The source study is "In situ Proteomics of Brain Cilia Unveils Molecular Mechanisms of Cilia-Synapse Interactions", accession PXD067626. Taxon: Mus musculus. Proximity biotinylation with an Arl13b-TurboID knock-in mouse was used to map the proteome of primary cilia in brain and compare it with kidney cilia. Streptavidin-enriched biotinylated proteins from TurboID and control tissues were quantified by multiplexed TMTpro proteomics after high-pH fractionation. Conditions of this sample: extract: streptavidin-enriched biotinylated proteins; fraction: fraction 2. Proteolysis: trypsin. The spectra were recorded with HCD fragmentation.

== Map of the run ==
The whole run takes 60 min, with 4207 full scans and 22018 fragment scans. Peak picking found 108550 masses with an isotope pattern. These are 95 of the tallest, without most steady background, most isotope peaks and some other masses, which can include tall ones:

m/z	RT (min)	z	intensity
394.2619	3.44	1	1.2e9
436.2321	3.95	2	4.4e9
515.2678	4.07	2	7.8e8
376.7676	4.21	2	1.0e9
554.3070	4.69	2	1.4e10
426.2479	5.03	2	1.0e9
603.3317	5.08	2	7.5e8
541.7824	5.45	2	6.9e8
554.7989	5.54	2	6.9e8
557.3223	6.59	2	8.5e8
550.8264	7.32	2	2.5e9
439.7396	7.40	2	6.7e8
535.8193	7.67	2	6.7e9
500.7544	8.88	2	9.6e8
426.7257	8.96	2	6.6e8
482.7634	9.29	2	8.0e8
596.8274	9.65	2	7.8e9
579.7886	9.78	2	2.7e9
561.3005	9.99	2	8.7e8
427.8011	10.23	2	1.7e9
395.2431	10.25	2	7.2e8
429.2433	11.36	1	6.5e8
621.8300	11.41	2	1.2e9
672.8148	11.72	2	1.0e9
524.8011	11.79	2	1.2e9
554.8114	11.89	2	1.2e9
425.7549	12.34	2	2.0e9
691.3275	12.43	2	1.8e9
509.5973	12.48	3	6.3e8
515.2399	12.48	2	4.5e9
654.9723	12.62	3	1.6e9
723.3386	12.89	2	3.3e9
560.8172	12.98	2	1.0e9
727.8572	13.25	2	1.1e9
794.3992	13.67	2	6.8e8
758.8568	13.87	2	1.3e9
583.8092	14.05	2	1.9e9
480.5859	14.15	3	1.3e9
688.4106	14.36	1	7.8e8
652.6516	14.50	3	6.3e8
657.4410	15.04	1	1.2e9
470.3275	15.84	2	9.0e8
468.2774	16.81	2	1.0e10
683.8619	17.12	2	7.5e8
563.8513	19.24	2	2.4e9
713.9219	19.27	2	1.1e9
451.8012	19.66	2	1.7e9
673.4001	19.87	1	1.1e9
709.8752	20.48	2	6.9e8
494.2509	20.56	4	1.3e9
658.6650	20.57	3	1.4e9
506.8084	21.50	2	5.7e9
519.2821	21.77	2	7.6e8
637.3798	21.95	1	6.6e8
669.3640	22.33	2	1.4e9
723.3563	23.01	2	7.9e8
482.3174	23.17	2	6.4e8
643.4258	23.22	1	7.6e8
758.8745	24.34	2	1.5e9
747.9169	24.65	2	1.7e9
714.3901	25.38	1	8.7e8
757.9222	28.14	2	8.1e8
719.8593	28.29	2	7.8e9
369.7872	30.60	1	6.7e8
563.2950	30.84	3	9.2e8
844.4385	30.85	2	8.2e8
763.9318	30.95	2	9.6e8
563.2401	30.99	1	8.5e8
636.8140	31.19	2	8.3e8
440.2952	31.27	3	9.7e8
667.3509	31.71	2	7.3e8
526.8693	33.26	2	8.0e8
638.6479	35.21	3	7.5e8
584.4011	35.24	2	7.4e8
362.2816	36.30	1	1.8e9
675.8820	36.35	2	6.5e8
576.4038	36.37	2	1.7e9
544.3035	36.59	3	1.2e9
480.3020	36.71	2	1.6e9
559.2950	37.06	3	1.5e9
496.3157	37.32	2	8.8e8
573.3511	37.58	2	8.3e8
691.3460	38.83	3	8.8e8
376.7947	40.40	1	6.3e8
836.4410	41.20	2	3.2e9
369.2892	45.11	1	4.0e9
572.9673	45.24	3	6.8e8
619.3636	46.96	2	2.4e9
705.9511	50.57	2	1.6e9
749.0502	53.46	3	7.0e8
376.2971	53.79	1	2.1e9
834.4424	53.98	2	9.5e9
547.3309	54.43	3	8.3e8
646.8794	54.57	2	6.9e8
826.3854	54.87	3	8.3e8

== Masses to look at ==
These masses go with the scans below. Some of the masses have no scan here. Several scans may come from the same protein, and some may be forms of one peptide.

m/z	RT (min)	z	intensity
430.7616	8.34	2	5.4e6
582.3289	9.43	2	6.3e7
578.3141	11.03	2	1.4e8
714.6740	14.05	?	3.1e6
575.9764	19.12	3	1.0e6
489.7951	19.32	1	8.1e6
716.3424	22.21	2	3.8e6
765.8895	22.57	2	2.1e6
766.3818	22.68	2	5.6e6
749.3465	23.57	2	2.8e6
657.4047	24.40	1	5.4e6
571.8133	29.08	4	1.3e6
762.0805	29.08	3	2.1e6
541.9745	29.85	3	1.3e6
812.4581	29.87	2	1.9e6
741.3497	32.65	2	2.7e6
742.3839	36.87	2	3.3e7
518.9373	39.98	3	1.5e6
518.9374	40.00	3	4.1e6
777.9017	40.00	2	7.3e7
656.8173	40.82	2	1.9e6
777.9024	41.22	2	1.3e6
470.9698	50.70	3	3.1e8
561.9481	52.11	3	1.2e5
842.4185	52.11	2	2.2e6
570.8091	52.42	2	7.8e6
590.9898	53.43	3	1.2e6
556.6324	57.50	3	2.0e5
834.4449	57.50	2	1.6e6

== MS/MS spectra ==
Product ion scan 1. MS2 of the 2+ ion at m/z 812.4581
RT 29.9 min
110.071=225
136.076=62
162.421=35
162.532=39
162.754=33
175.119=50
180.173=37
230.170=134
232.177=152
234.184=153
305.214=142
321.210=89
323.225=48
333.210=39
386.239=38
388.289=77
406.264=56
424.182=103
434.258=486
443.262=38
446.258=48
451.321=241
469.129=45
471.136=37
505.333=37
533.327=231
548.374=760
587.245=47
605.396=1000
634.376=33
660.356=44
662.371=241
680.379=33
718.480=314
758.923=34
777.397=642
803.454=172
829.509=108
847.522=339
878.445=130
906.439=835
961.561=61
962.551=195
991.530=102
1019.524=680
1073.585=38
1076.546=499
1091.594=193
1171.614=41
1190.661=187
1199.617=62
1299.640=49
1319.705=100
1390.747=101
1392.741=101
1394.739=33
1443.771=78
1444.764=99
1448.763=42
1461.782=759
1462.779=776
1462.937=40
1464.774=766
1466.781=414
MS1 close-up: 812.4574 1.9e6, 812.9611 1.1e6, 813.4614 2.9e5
Candidates:
1. (tmtpro)-EVEDELGPK(tmtpro) (prob. 99%)
Peak identities: {"cleaved tag": 305.21, "a1": 406.26, "b1": 434.26, "y1": 451.32, "a2": 505.33, "b2": 533.33, "y2": 548.37, "y3": 605.40, "a3": 634.38, "b3": 662.37, "y4": 718.48, "b4": 777.40, "precursor-H2O^2": 803.45, "y5-H2O": 829.51, "y5": 847.52, "a5": 878.45, "b5": 906.44, "y6": 962.55, "a6": 991.53, "b6": 1019.52, "y7-H2O": 1073.59, "b7": 1076.55, "y7": 1091.59, "y8": 1190.66}

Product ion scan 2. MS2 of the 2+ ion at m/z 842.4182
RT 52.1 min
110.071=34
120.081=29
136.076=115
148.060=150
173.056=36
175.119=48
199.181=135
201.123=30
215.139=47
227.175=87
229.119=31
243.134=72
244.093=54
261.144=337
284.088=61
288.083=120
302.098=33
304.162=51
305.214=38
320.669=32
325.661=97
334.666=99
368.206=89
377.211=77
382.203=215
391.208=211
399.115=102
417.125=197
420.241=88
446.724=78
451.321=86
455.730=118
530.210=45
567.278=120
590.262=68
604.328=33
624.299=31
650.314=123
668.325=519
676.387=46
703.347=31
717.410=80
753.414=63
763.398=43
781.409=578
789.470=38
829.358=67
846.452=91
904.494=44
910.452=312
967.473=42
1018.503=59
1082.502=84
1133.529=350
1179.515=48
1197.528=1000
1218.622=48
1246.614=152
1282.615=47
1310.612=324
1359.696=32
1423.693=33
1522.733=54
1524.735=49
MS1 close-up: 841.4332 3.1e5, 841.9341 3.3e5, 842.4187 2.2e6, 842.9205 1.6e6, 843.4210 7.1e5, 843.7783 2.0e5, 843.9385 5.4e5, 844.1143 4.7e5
Candidates:
1. (tmtpro)-DM(ox)TLEGDDLILE (prob. 99%)
Peak identities: {"y1": 148.06, "GD internal": 173.06, "LI-CO internal": 199.18, "DL-CO internal": 201.12, "TL internal": 215.14, "LI internal": 227.18, "DL internal": 229.12, "y2-H2O": 243.13, "y2": 261.14, "EGD-H2O internal": 284.09, "GDD internal": 288.08, "EGD internal": 302.10, "cleaved tag": 305.21, "EGDD internal": 417.13, "b1": 420.24, "b2": 567.28, "b3-CH4SO": 604.33, "b3-H2O": 650.31, "b3": 668.33, "b4-CH4SO": 717.41, "a4": 753.41, "b4-H2O": 763.40, "b4": 781.41, "b5-CH4SO": 846.45, "b5": 910.45, "b6": 967.47, "b7-CH4SO": 1018.50, "b7": 1082.50, "b8-CH4SO": 1133.53, "b8-H2O": 1179.52, "b8": 1197.53, "b9-CH4SO": 1246.61, "a9": 1282.62, "b9": 1310.61, "b10-CH4SO": 1359.70, "b10": 1423.69}

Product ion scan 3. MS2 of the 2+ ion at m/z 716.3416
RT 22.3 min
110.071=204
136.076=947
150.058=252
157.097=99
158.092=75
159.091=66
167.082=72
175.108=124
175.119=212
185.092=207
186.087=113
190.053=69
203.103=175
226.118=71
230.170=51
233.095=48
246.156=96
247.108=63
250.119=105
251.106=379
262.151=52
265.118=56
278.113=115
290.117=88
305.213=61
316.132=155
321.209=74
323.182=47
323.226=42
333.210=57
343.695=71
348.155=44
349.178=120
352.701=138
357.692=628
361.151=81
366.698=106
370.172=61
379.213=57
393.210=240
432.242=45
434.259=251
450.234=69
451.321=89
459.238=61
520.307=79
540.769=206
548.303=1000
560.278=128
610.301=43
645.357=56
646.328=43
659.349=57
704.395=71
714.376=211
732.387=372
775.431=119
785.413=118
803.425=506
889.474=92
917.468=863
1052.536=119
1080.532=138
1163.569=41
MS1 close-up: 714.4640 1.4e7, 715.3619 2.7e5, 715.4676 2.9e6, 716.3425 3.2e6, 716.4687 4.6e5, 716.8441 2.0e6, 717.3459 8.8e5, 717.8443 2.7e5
Candidates:
1. (tmtpro)-ENPSANYTTM (prob. 99%)
Peak identities: {"imm Y": 136.08, "y1": 150.06, "PS-CO internal": 157.10, "AN-CO internal": 158.09, "PS-H2O internal": 167.08, "TT-CO internal": 175.11, "PS internal": 185.09, "AN internal": 186.09, "TT internal": 203.10, "y2-H2O": 233.10, "YT-H2O internal": 247.11, "NY-CO internal": 250.12, "y2": 251.11, "YT internal": 265.12, "NY internal": 278.11, "cleaved tag": 305.21, "NPSA internal": 370.17, "b1": 434.26, "a2": 520.31, "b2": 548.30, "b3": 645.36, "a4": 704.40, "b4-H2O": 714.38, "b4": 732.39, "a5": 775.43, "b5-H2O": 785.41, "b5": 803.43, "a6": 889.47, "b6": 917.47, "a7": 1052.54, "b7": 1080.53, "b8-H2O": 1163.57}

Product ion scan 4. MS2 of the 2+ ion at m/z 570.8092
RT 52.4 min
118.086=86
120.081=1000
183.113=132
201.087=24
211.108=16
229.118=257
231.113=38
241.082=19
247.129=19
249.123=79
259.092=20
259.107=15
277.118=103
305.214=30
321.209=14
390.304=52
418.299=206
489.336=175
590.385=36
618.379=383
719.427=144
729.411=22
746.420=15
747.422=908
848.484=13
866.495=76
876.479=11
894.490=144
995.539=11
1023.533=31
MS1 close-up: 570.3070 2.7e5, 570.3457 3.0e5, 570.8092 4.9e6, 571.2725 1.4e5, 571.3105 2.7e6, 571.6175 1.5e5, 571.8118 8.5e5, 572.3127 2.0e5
Candidates:
1. (tmtpro)-IAEEFEV (prob. 99%)
Peak identities: {"y1": 118.09, "imm F": 120.08, "AE internal": 201.09, "y2-H2O": 229.12, "EE-H2O internal": 241.08, "y2": 247.13, "EF-CO internal": 249.12, "EE internal": 259.09, "EF-H2O internal": 259.11, "EF internal": 277.12, "cleaved tag": 305.21, "a1": 390.30, "b1": 418.30, "b2": 489.34, "a3": 590.39, "b3": 618.38, "a4": 719.43, "b4-H2O": 729.41, "b4": 747.42, "a5": 866.50, "b5-H2O": 876.48, "b5": 894.49, "a6": 995.54, "b6": 1023.53}

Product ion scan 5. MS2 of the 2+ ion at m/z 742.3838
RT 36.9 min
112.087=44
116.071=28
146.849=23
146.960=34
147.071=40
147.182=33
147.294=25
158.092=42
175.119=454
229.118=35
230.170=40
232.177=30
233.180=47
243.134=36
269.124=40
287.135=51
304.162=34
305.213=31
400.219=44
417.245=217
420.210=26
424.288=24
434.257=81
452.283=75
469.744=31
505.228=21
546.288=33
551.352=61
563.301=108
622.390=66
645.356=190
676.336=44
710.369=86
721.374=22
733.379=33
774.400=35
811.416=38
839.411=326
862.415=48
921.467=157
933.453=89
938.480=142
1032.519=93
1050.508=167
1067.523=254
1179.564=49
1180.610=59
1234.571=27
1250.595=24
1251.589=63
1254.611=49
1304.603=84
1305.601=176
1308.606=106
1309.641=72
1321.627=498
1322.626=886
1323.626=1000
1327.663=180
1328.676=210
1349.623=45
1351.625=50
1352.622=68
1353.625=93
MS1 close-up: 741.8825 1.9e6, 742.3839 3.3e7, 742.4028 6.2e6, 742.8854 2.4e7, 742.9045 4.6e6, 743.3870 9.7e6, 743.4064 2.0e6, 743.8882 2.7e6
Candidates:
1. (tmtpro)-EEFEVELER (prob. 99%)
Peak identities: {"imm R-NH3": 112.09, "y1-NH3": 158.09, "y1": 175.12, "y2-NH3": 287.14, "y2": 304.16, "cleaved tag": 305.21, "y3-NH3": 400.22, "y3": 417.25, "b1": 434.26, "EFEV internal": 505.23, "y4": 546.29, "b2": 563.30, "y5": 645.36, "b3": 710.37, "precursor-H2O^2": 733.38, "y6": 774.40, "a4": 811.42, "b4": 839.41, "y7": 921.47, "b5": 938.48, "y8": 1050.51, "b6": 1067.52, "b7": 1180.61, "b8": 1309.64}

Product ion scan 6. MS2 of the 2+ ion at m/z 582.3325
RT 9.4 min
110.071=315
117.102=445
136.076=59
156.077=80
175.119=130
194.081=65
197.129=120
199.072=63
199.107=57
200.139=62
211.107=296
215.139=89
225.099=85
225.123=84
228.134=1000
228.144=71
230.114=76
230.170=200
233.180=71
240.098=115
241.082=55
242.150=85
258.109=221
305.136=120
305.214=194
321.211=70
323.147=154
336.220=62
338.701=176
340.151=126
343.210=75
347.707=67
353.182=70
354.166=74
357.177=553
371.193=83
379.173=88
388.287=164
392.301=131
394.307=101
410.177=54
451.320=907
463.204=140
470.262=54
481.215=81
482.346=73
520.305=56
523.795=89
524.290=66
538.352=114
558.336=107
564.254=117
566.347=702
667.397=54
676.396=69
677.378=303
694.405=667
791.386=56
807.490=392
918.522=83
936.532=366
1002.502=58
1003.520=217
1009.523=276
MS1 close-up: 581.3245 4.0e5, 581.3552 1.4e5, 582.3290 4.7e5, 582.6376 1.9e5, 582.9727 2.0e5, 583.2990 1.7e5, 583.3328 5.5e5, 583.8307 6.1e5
Candidates:
1. VQELQDK(tmtpro) (prob. 99%)
Peak identities: {"a2": 200.14, "b2-NH3": 211.11, "b2": 228.13, "QE-CO internal": 230.11, "QE-H2O internal": 240.10, "LQ internal": 242.15, "QE internal": 258.11, "cleaved tag": 305.21, "b3-NH3": 340.15, "QEL-H2O internal": 353.18, "b3": 357.18, "QEL internal": 371.19, "y1": 451.32, "b4": 470.26, "y6-H2O^2": 523.80, "y6-NH3^2": 524.29, "y2": 566.35, "y3-H2O": 676.40, "y3-NH3": 677.38, "y3": 694.41, "y4": 807.49, "y5-H2O": 918.52, "y5": 936.53}

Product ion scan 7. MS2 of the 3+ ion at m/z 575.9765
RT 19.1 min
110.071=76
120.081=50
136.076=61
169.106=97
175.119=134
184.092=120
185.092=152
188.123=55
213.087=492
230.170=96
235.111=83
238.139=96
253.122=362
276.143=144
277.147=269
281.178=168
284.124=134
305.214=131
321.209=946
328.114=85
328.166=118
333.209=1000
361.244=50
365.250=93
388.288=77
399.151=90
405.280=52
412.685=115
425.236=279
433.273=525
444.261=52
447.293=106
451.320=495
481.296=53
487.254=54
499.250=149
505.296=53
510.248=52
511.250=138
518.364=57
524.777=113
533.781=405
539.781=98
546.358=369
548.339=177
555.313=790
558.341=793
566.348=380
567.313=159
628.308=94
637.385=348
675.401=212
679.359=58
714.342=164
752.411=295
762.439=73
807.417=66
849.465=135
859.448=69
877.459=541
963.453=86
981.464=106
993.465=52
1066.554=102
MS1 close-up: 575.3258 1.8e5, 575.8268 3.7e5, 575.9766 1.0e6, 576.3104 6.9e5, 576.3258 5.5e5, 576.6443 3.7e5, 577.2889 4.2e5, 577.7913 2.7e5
Candidates:
1. (tmtpro)-QIESDPDADK(tmtpro) (prob. 99%)
Peak identities: {"PDA internal": 284.12, "cleaved tag": 305.21, "DPD internal": 328.11, "DPDA internal": 399.15, "a1": 405.28, "y5^2": 425.24, "b1": 433.27, "y1": 451.32, "a2": 518.36, "b2": 546.36, "y2-H2O": 548.34, "y2": 566.35, "y3": 637.39, "b3": 675.40, "y4": 752.41, "b4": 762.44, "y5": 849.47, "b5-H2O": 859.45, "b5": 877.46}

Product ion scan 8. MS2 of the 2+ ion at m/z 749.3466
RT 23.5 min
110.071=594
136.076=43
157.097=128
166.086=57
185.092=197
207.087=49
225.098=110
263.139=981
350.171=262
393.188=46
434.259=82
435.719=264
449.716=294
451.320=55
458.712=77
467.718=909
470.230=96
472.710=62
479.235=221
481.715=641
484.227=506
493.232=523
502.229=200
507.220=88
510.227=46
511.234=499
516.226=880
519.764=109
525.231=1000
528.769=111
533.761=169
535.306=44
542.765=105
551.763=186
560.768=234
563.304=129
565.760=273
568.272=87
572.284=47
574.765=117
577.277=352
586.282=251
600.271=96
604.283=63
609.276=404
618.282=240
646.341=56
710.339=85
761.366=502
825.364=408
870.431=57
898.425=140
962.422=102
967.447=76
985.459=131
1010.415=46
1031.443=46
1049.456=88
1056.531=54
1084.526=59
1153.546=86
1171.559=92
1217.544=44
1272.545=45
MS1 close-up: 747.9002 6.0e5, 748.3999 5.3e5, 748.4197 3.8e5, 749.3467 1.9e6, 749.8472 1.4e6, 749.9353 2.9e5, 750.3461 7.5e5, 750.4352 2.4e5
Candidates:
1. (tmtpro)-EEM(ox)DHSVSPF (prob. 99%)
Peak identities: {"imm H": 110.07, "SP-CO internal": 157.10, "y1": 166.09, "SP internal": 185.09, "HS-H2O internal": 207.09, "HS internal": 225.10, "y2": 263.14, "y3": 350.17, "b1": 434.26, "b5-H2O^2": 472.71, "b5^2": 481.72, "b6-H2O^2": 516.23, "b6^2": 525.23, "a2": 535.31, "b2": 563.30, "b7-H2O^2": 565.76, "b7^2": 574.77, "b8-H2O^2": 609.28, "b8^2": 618.28, "b3-CH4SO": 646.34, "b3": 710.34, "b4-CH4SO": 761.37, "b4": 825.36, "b5-CH4SO": 898.43, "b5": 962.42, "b6-CH4SO": 985.46, "b6-H2O": 1031.44, "b6": 1049.46, "b7-CH4SO": 1084.53, "b8-CH4SO": 1171.56, "b8-H2O": 1217.54}

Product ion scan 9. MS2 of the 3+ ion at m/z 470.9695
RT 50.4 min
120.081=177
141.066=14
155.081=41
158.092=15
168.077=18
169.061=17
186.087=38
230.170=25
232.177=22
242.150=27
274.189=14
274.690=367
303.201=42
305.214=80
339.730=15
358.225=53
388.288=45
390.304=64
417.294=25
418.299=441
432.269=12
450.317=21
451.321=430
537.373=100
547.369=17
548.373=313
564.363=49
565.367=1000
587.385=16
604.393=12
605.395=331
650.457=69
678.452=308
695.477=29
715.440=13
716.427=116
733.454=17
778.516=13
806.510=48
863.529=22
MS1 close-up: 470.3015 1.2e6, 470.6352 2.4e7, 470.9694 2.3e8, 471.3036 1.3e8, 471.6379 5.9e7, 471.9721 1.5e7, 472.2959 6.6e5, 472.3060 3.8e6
Candidates:
1. (tmtpro)-LFLQGPK(tmtpro) (prob. 99%)
Peak identities: {"imm F": 120.08, "GP internal": 155.08, "QG-CO internal": 158.09, "QG internal": 186.09, "LQ internal": 242.15, "y2^2": 274.69, "y3^2": 303.20, "cleaved tag": 305.21, "a1": 390.30, "b1": 418.30, "y1": 451.32, "a2": 537.37, "y2": 548.37, "b2": 565.37, "y3-H2O": 587.39, "y3": 605.40, "a3": 650.46, "b3": 678.45, "y4-H2O": 715.44, "y4-NH3": 716.43, "y4": 733.45, "a4": 778.52, "b4": 806.51, "b5": 863.53}

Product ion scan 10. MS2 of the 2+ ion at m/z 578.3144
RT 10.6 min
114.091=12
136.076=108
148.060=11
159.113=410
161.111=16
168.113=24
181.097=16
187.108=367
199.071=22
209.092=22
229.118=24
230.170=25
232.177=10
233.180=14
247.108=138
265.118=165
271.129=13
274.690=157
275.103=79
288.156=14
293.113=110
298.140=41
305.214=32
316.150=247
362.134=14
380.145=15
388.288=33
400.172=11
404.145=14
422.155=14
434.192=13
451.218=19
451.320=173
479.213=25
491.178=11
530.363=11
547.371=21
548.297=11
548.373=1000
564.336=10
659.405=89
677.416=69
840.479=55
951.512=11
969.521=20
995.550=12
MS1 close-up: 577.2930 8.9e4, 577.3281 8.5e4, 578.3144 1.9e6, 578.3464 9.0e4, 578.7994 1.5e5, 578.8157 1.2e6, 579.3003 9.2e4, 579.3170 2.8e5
Candidates:
1. SLDYEPK(tmtpro) (prob. 95%)
Peak identities: {"imm Y": 136.08, "LD internal": 229.12, "YE-CO internal": 265.12, "YE-H2O internal": 275.10, "a3": 288.16, "YE internal": 293.11, "b3-H2O": 298.14, "cleaved tag": 305.21, "b3": 316.15, "a4": 451.22, "y1": 451.32, "b4": 479.21, "y2-H2O": 530.36, "y2": 548.37, "y3-H2O": 659.41, "y3": 677.42, "y4": 840.48}

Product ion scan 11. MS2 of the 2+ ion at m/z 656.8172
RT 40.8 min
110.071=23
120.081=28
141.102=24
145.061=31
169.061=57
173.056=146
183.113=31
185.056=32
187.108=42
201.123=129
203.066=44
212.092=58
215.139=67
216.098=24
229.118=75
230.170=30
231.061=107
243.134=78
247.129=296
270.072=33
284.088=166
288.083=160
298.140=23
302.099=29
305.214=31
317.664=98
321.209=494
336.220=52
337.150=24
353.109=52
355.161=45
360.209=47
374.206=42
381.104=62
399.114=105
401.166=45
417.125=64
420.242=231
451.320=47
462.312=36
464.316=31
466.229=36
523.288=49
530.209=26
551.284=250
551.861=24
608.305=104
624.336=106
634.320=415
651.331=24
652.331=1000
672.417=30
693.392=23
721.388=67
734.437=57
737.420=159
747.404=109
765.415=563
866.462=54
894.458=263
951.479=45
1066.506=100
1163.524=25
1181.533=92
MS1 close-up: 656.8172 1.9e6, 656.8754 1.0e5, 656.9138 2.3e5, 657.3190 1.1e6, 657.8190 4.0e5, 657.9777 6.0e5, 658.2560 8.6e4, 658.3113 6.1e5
Candidates:
1. (tmtpro)-DMTLEGDDL (prob. 99%)
Peak identities: {"GD-CO internal": 145.06, "GD internal": 173.06, "DD-CO internal": 203.07, "TL internal": 215.14, "y2-H2O": 229.12, "DD internal": 231.06, "LE internal": 243.13, "y2": 247.13, "EGD-H2O internal": 284.09, "GDD internal": 288.08, "EGD internal": 302.10, "cleaved tag": 305.21, "y4-H2O": 401.17, "EGDD internal": 417.13, "b1": 420.24, "a2": 523.29, "y5-H2O": 530.21, "b2": 551.28, "a3": 624.34, "b3-H2O": 634.32, "b3": 652.33, "a4": 737.42, "b4-H2O": 747.40, "b4": 765.42, "a5": 866.46, "b5": 894.46, "b6": 951.48, "b7": 1066.51, "b8-H2O": 1163.52, "b8": 1181.53}

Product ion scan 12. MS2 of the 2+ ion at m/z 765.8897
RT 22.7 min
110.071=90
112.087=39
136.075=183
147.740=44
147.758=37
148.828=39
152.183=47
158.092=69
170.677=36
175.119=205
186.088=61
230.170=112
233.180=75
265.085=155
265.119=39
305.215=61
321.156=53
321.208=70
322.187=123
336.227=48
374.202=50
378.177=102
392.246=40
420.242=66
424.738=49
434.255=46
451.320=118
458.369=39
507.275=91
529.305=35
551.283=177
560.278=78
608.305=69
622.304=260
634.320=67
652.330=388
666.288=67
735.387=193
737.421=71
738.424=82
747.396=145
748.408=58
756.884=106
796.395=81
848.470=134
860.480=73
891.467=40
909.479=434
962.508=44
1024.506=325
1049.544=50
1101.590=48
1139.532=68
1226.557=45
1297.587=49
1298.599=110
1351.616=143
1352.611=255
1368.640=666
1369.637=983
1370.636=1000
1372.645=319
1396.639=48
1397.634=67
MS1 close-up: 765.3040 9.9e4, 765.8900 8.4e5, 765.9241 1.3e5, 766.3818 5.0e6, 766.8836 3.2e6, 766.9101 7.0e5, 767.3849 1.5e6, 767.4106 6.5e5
Candidates:
1. (tmtpro)-SDDIINSSGYR (prob. 99%)
Peak identities: {"imm R-NH3": 112.09, "imm Y": 136.08, "y1-NH3": 158.09, "y1": 175.12, "cleaved tag": 305.22, "y2-NH3": 321.16, "y3-NH3": 378.18, "b1": 392.25, "b2": 507.28, "b3": 622.30, "y6-NH3": 666.29, "b4": 735.39, "precursor-H2O^2": 756.88, "y7": 796.40, "b5": 848.47, "y8-H2O": 891.47, "y8": 909.48, "b6": 962.51, "y9": 1024.51, "b7": 1049.54, "y10": 1139.53}

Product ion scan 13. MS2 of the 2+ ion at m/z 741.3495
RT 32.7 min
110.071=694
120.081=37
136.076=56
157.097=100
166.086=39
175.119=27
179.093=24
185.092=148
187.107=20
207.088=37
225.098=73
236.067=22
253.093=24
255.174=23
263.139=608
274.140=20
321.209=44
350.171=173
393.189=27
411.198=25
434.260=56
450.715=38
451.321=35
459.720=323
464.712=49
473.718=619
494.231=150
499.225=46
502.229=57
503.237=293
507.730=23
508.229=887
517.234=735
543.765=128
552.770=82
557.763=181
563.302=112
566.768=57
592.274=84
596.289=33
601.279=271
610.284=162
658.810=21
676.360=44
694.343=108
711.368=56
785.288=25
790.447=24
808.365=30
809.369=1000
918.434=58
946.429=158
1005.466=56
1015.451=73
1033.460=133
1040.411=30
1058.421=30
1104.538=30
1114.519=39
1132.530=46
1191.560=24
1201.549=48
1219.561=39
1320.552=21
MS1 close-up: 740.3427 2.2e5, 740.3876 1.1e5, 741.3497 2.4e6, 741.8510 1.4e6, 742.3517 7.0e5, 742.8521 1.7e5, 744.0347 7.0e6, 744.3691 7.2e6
Against scan 8, the neutral mass is about 15.99 Da lighter. Recurring here: that scan's b1, b2, y1, y2 and y3. Moved by the same mass, divided by the ion's charge: that scan's b3 to 694.34, b4 to 809.37, b5 to 946.43, b5^2 to 473.72, b6 to 1033.46.
Candidates:
1. (tmtpro)-EEMDHSVSPF (prob. 99%)
Peak identities: {"imm H": 110.07, "imm F": 120.08, "SP-CO internal": 157.10, "y1": 166.09, "SP internal": 185.09, "SV internal": 187.11, "HS-H2O internal": 207.09, "HS internal": 225.10, "DH internal": 253.09, "y2": 263.14, "SVS internal": 274.14, "y3": 350.17, "HSVS internal": 411.20, "b1": 434.26, "b5-H2O^2": 464.71, "b5^2": 473.72, "b6-H2O^2": 508.23, "b6^2": 517.23, "b7-H2O^2": 557.76, "b2": 563.30, "b7^2": 566.77, "b8-H2O^2": 601.28, "b8^2": 610.28, "b9^2": 658.81, "b3": 694.34, "b4": 809.37, "a5": 918.43, "b5": 946.43, "a6": 1005.47, "b6-H2O": 1015.45, "b6": 1033.46, "a7": 1104.54, "b7-H2O": 1114.52, "b7": 1132.53, "a8": 1191.56, "b8-H2O": 1201.55, "b8": 1219.56}

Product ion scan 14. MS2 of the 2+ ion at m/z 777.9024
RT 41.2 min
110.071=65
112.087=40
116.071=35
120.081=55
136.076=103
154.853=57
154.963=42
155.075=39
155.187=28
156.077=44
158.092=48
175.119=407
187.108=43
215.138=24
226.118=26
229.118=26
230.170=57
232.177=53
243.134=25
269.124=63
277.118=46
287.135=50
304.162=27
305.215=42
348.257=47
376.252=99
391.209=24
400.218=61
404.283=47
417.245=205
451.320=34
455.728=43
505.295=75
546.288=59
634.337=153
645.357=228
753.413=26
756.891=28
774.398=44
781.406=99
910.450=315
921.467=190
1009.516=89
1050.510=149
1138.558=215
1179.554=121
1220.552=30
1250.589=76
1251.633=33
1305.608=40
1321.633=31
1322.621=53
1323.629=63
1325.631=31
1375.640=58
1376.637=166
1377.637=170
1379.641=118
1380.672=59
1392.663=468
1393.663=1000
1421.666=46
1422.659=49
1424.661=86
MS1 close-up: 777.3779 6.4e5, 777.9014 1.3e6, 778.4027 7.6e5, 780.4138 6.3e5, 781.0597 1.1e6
Compared with scan 5, the neutral mass is about 71.04 Da heavier. The peaks in common include that scan's y1, y2, y3, y4, y5, y6, y7 and y8. Moved by the same mass: that scan's b1 to 505.30 (b2 here), b2 to 634.34 (b3 here), b3 to 781.41 (b4 here), b4 to 910.45 (b5 here), b5 to 1009.52 (b6 here).
Candidates:
1. (tmtpro)-AEEFEVELER (prob. 99%)
Peak identities: {"imm R-NH3": 112.09, "imm F": 120.08, "y1-NH3": 158.09, "y1": 175.12, "EL-CO internal": 215.14, "EV internal": 229.12, "EL internal": 243.13, "EF internal": 277.12, "y2-NH3": 287.14, "y2": 304.16, "cleaved tag": 305.22, "a1": 348.26, "b1": 376.25, "y3-NH3": 400.22, "y3": 417.25, "b2": 505.30, "y4": 546.29, "b3": 634.34, "y5": 645.36, "a4": 753.41, "y6": 774.40, "b4": 781.41, "b5": 910.45, "y7": 921.47, "b6": 1009.52, "y8": 1050.51, "b7": 1138.56, "y9": 1179.55, "b8": 1251.63}

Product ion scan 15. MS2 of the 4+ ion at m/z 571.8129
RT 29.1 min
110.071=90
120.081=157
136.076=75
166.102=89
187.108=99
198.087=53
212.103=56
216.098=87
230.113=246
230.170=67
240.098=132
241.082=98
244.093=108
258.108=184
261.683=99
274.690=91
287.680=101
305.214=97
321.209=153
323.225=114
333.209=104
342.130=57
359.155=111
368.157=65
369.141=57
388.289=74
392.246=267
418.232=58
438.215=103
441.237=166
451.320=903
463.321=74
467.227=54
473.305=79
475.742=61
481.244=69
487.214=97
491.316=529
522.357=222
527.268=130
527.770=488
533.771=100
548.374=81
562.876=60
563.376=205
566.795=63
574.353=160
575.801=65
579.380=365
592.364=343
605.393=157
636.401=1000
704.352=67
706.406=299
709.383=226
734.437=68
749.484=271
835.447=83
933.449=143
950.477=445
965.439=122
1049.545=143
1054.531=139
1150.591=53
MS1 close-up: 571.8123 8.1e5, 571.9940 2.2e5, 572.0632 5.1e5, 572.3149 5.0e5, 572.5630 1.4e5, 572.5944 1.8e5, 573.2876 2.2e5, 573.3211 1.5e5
Candidates:
1. (tmtpro)-SVTNEDVTQEQLGGAK(tmtpro) (prob. 99%)
Peak identities: {"TN-H2O internal": 198.09, "TQ-H2O internal": 212.10, "TN internal": 216.10, "TQ internal": 230.11, "QE-H2O internal": 240.10, "NE internal": 244.09, "QE internal": 258.11, "y2^2": 261.68, "cleaved tag": 305.21, "TQE internal": 359.16, "b1": 392.25, "y1": 451.32, "a2": 463.32, "b2-H2O": 473.31, "TQEQ internal": 487.21, "b2": 491.32, "y2": 522.36, "b3-H2O": 574.35, "y3": 579.38, "b3": 592.36, "y4": 636.40, "b4": 706.41, "y5": 749.48, "b5": 835.45, "b6-NH3": 933.45, "b6": 950.48, "b7": 1049.55, "b8": 1150.59}

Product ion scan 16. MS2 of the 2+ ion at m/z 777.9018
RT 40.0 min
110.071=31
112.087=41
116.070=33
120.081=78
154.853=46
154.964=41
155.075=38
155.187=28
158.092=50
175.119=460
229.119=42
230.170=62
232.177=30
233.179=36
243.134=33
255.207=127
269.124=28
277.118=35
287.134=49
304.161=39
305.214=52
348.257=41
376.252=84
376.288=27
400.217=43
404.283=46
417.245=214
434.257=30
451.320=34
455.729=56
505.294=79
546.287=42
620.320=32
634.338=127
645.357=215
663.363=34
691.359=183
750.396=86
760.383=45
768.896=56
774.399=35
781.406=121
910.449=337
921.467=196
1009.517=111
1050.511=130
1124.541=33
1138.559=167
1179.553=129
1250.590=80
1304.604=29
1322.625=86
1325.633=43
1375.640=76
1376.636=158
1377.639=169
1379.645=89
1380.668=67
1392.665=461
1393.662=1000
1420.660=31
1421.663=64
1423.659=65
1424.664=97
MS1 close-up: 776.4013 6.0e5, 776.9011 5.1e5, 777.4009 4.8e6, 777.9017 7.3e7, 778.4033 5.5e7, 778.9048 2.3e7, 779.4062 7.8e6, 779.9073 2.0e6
The same precursor as scan 14. Recurring here: that scan's y2, y3, y4, y5, y6, y7, y8 and y9.
Candidates:
1. (tmtpro)-AEEFEVELER (prob. 99%)
Peak identities: {"imm R-NH3": 112.09, "imm F": 120.08, "y1-NH3": 158.09, "y1": 175.12, "EV internal": 229.12, "EL internal": 243.13, "EF internal": 277.12, "y2-NH3": 287.13, "y2": 304.16, "cleaved tag": 305.21, "a1": 348.26, "b1": 376.25, "y3-NH3": 400.22, "y3": 417.25, "b2": 505.29, "y4": 546.29, "b3": 634.34, "y5": 645.36, "precursor-H2O^2": 768.90, "y6": 774.40, "b4": 781.41, "b5": 910.45, "y7": 921.47, "b6": 1009.52, "y8": 1050.51, "b7": 1138.56, "y9": 1179.55}

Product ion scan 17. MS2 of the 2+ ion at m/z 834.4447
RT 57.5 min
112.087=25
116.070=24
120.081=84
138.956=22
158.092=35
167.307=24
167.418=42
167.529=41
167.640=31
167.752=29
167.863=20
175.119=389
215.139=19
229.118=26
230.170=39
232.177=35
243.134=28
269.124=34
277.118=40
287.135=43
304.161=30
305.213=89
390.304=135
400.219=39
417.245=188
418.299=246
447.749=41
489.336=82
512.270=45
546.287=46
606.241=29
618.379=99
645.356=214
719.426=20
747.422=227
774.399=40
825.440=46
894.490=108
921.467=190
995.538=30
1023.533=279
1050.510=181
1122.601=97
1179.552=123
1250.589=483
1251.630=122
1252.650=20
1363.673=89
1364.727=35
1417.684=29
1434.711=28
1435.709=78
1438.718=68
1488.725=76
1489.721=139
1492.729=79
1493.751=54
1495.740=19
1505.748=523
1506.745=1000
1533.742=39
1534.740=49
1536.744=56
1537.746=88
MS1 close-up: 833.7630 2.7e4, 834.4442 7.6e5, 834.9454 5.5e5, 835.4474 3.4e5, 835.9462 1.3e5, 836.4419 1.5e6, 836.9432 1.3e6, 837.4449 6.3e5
Compared with scan 14, the neutral mass is about 113.08 Da heavier. Recurring here: scan 14's y2, y3, y4, y5, y6, y7, y8 and y9. Shifted by that mass: scan 14's b1 to 489.34 (b2 here), b2 to 618.38 (b3 here), b3 to 747.42 (b4 here), b4 to 894.49 (b5 here), b5 to 1023.53 (b6 here).
Candidates:
1. (tmtpro)-IAEEFEVELER (prob. 99%)
Peak identities: {"imm R-NH3": 112.09, "imm F": 120.08, "y1-NH3": 158.09, "y1": 175.12, "EL-CO internal": 215.14, "EV internal": 229.12, "EL internal": 243.13, "EF internal": 277.12, "y2-NH3": 287.14, "y2": 304.16, "cleaved tag": 305.21, "a1": 390.30, "y3-NH3": 400.22, "y3": 417.25, "b1": 418.30, "b2": 489.34, "y4": 546.29, "b3": 618.38, "y5": 645.36, "a4": 719.43, "b4": 747.42, "y6": 774.40, "precursor-H2O^2": 825.44, "b5": 894.49, "y7": 921.47, "a6": 995.54, "b6": 1023.53, "y8": 1050.51, "b7": 1122.60, "y9": 1179.55, "y10": 1250.59, "b9": 1364.73}

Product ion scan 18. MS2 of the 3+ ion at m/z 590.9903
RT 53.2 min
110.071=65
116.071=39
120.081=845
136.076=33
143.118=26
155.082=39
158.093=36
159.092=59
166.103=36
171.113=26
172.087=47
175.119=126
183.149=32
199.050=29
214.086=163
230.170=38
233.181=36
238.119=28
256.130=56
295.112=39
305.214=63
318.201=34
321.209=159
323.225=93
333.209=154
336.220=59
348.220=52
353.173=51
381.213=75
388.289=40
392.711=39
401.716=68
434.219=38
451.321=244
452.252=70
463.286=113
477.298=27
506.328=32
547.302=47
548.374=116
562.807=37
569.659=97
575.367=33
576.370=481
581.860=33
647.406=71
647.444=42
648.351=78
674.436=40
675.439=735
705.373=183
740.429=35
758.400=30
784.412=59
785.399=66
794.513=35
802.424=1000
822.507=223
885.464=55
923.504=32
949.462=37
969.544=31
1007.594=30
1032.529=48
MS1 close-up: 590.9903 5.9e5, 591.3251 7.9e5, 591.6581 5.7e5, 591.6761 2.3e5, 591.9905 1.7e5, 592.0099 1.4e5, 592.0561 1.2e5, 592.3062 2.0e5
Candidates:
1. (tmtpro)-TGLVFM(ox)PGTIQMR (prob. 99%)
Peak identities: {"imm F": 120.08, "GL-CO internal": 143.12, "PG internal": 155.08, "y1-NH3": 158.09, "GL internal": 171.11, "y1": 175.12, "PGT-H2O internal": 238.12, "PGT internal": 256.13, "FM(ox) internal": 295.11, "cleaved tag": 305.21, "y7-H2O^2": 392.71, "y7^2": 401.72, "y3": 434.22, "b2": 463.29, "y4": 547.30, "a3": 548.37, "precursor-CH4SO^3": 569.66, "b3": 576.37, "a4": 647.44, "y5": 648.35, "b4": 675.44, "y6": 705.37, "y7-H2O": 784.41, "y7-NH3": 785.40, "a5": 794.51, "y7": 802.42, "b5": 822.51, "y8-CH4SO": 885.46, "y8": 949.46, "b6": 969.54, "y9-CH4SO": 1032.53}

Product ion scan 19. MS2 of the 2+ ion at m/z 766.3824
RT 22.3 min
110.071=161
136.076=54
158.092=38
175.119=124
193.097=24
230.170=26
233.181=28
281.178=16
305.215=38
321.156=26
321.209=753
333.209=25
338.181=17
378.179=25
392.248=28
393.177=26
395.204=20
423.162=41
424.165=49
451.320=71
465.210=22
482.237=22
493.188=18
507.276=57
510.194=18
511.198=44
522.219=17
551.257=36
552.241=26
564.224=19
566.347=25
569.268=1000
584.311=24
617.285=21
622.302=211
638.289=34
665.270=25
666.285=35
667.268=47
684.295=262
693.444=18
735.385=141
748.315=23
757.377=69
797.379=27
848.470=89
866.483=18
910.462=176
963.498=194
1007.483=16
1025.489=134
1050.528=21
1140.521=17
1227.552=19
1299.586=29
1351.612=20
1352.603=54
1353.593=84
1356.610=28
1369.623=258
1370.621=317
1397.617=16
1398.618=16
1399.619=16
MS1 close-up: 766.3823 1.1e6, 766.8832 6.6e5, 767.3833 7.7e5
Against scan 12, the neutral mass is about 0.99 Da heavier. Recurring here: scan 12's b1, b2, b3, b4, b5 and y1. Shifted by that mass: that scan's b6 to 963.50, b7 to 1050.53, y7 to 797.38, y8 to 910.46, y9 to 1025.49.
Candidates:
1. (tmtpro)-SDDIIN(deam)SSGYR (prob. 99%)
Peak identities: {"imm Y": 136.08, "y1-NH3": 158.09, "y1": 175.12, "cleaved tag": 305.22, "y2-NH3": 321.16, "y2": 338.18, "y3-NH3": 378.18, "b1": 392.25, "y3": 395.20, "y4-NH3": 465.21, "y4": 482.24, "b2": 507.28, "y5-H2O": 551.26, "y5-NH3": 552.24, "y5": 569.27, "b3": 622.30, "y6-H2O": 666.29, "y6-NH3": 667.27, "y6": 684.30, "b4": 735.39, "precursor-H2O^2": 757.38, "y7": 797.38, "b5": 848.47, "y8": 910.46, "b6": 963.50, "y9-H2O": 1007.48, "y9": 1025.49, "b7": 1050.53, "y10": 1140.52}

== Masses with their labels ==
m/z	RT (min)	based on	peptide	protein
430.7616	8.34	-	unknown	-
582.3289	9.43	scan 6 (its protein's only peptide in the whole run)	VQELQDK(tmtpro)	APOA1 of Bos taurus, a contaminant (rests on one peptide)
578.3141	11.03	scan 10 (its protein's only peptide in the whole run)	SLDYEPK(tmtpro)	Zkscan5 (rests on one peptide)
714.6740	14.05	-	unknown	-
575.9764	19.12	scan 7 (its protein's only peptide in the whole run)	(tmtpro)-QIESDPDADK(tmtpro)	Ehbp1 (rests on one peptide)
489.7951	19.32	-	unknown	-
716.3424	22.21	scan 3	(tmtpro)-ENPSANYTTM	Sult1d1
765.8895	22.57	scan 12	(tmtpro)-SDDIINSSGYR	Acsm2
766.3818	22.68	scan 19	(tmtpro)-SDDIIN(deam)SSGYR	Acsm2
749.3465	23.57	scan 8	(tmtpro)-EEM(ox)DHSVSPF	Sult1d1
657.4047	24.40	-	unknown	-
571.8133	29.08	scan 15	(tmtpro)-SVTNEDVTQEQLGGAK(tmtpro)	Pccb
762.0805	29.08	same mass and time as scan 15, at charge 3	(tmtpro)-SVTNEDVTQEQLGGAK(tmtpro)	Pccb
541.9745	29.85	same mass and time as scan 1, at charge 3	(tmtpro)-EVEDELGPK(tmtpro)	Lonp1
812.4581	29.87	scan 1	(tmtpro)-EVEDELGPK(tmtpro)	Lonp1
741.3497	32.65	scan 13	(tmtpro)-EEMDHSVSPF	Sult1d1
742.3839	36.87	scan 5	(tmtpro)-EEFEVELER	Pc
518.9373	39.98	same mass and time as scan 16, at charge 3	(tmtpro)-AEEFEVELER	Pc
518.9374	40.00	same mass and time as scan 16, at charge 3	(tmtpro)-AEEFEVELER	Pc
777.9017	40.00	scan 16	(tmtpro)-AEEFEVELER	Pc
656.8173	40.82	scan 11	(tmtpro)-DMTLEGDDL	Pc
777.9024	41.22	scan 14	(tmtpro)-AEEFEVELER	Pc
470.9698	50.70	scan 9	(tmtpro)-LFLQGPK(tmtpro)	Pc
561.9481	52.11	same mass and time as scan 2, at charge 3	(tmtpro)-DM(ox)TLEGDDLILE	Pc
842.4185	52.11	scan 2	(tmtpro)-DM(ox)TLEGDDLILE	Pc
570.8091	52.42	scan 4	(tmtpro)-IAEEFEV	Pc
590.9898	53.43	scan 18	(tmtpro)-TGLVFM(ox)PGTIQMR	Acsm2
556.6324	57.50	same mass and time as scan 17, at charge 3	(tmtpro)-IAEEFEVELER	Pc
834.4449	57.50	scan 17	(tmtpro)-IAEEFEVELER	Pc

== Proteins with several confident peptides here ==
- Scans 2, 4, 5, 9, 11, 14, 16 and 17: 7 peptides of Pyruvate carboxylase, mitochondrial (Pc, Q05920). These scans cover residues 1037-1054 and 1165-1176 of its 1178 residues.
- Scans 3, 8 and 13: 2 peptides of Sulfotransferase 1 family member D1 (Sult1d1, Q3UZZ6). These scans cover residues 234-243 and 246-255 of its 295 residues.
- Scans 12, 18 and 19: 2 peptides of Acyl-coenzyme A synthetase ACSM2, mitochondrial (Acsm2, Q8K0L3). These scans cover residues 129-141 and 463-473 of its 575 residues.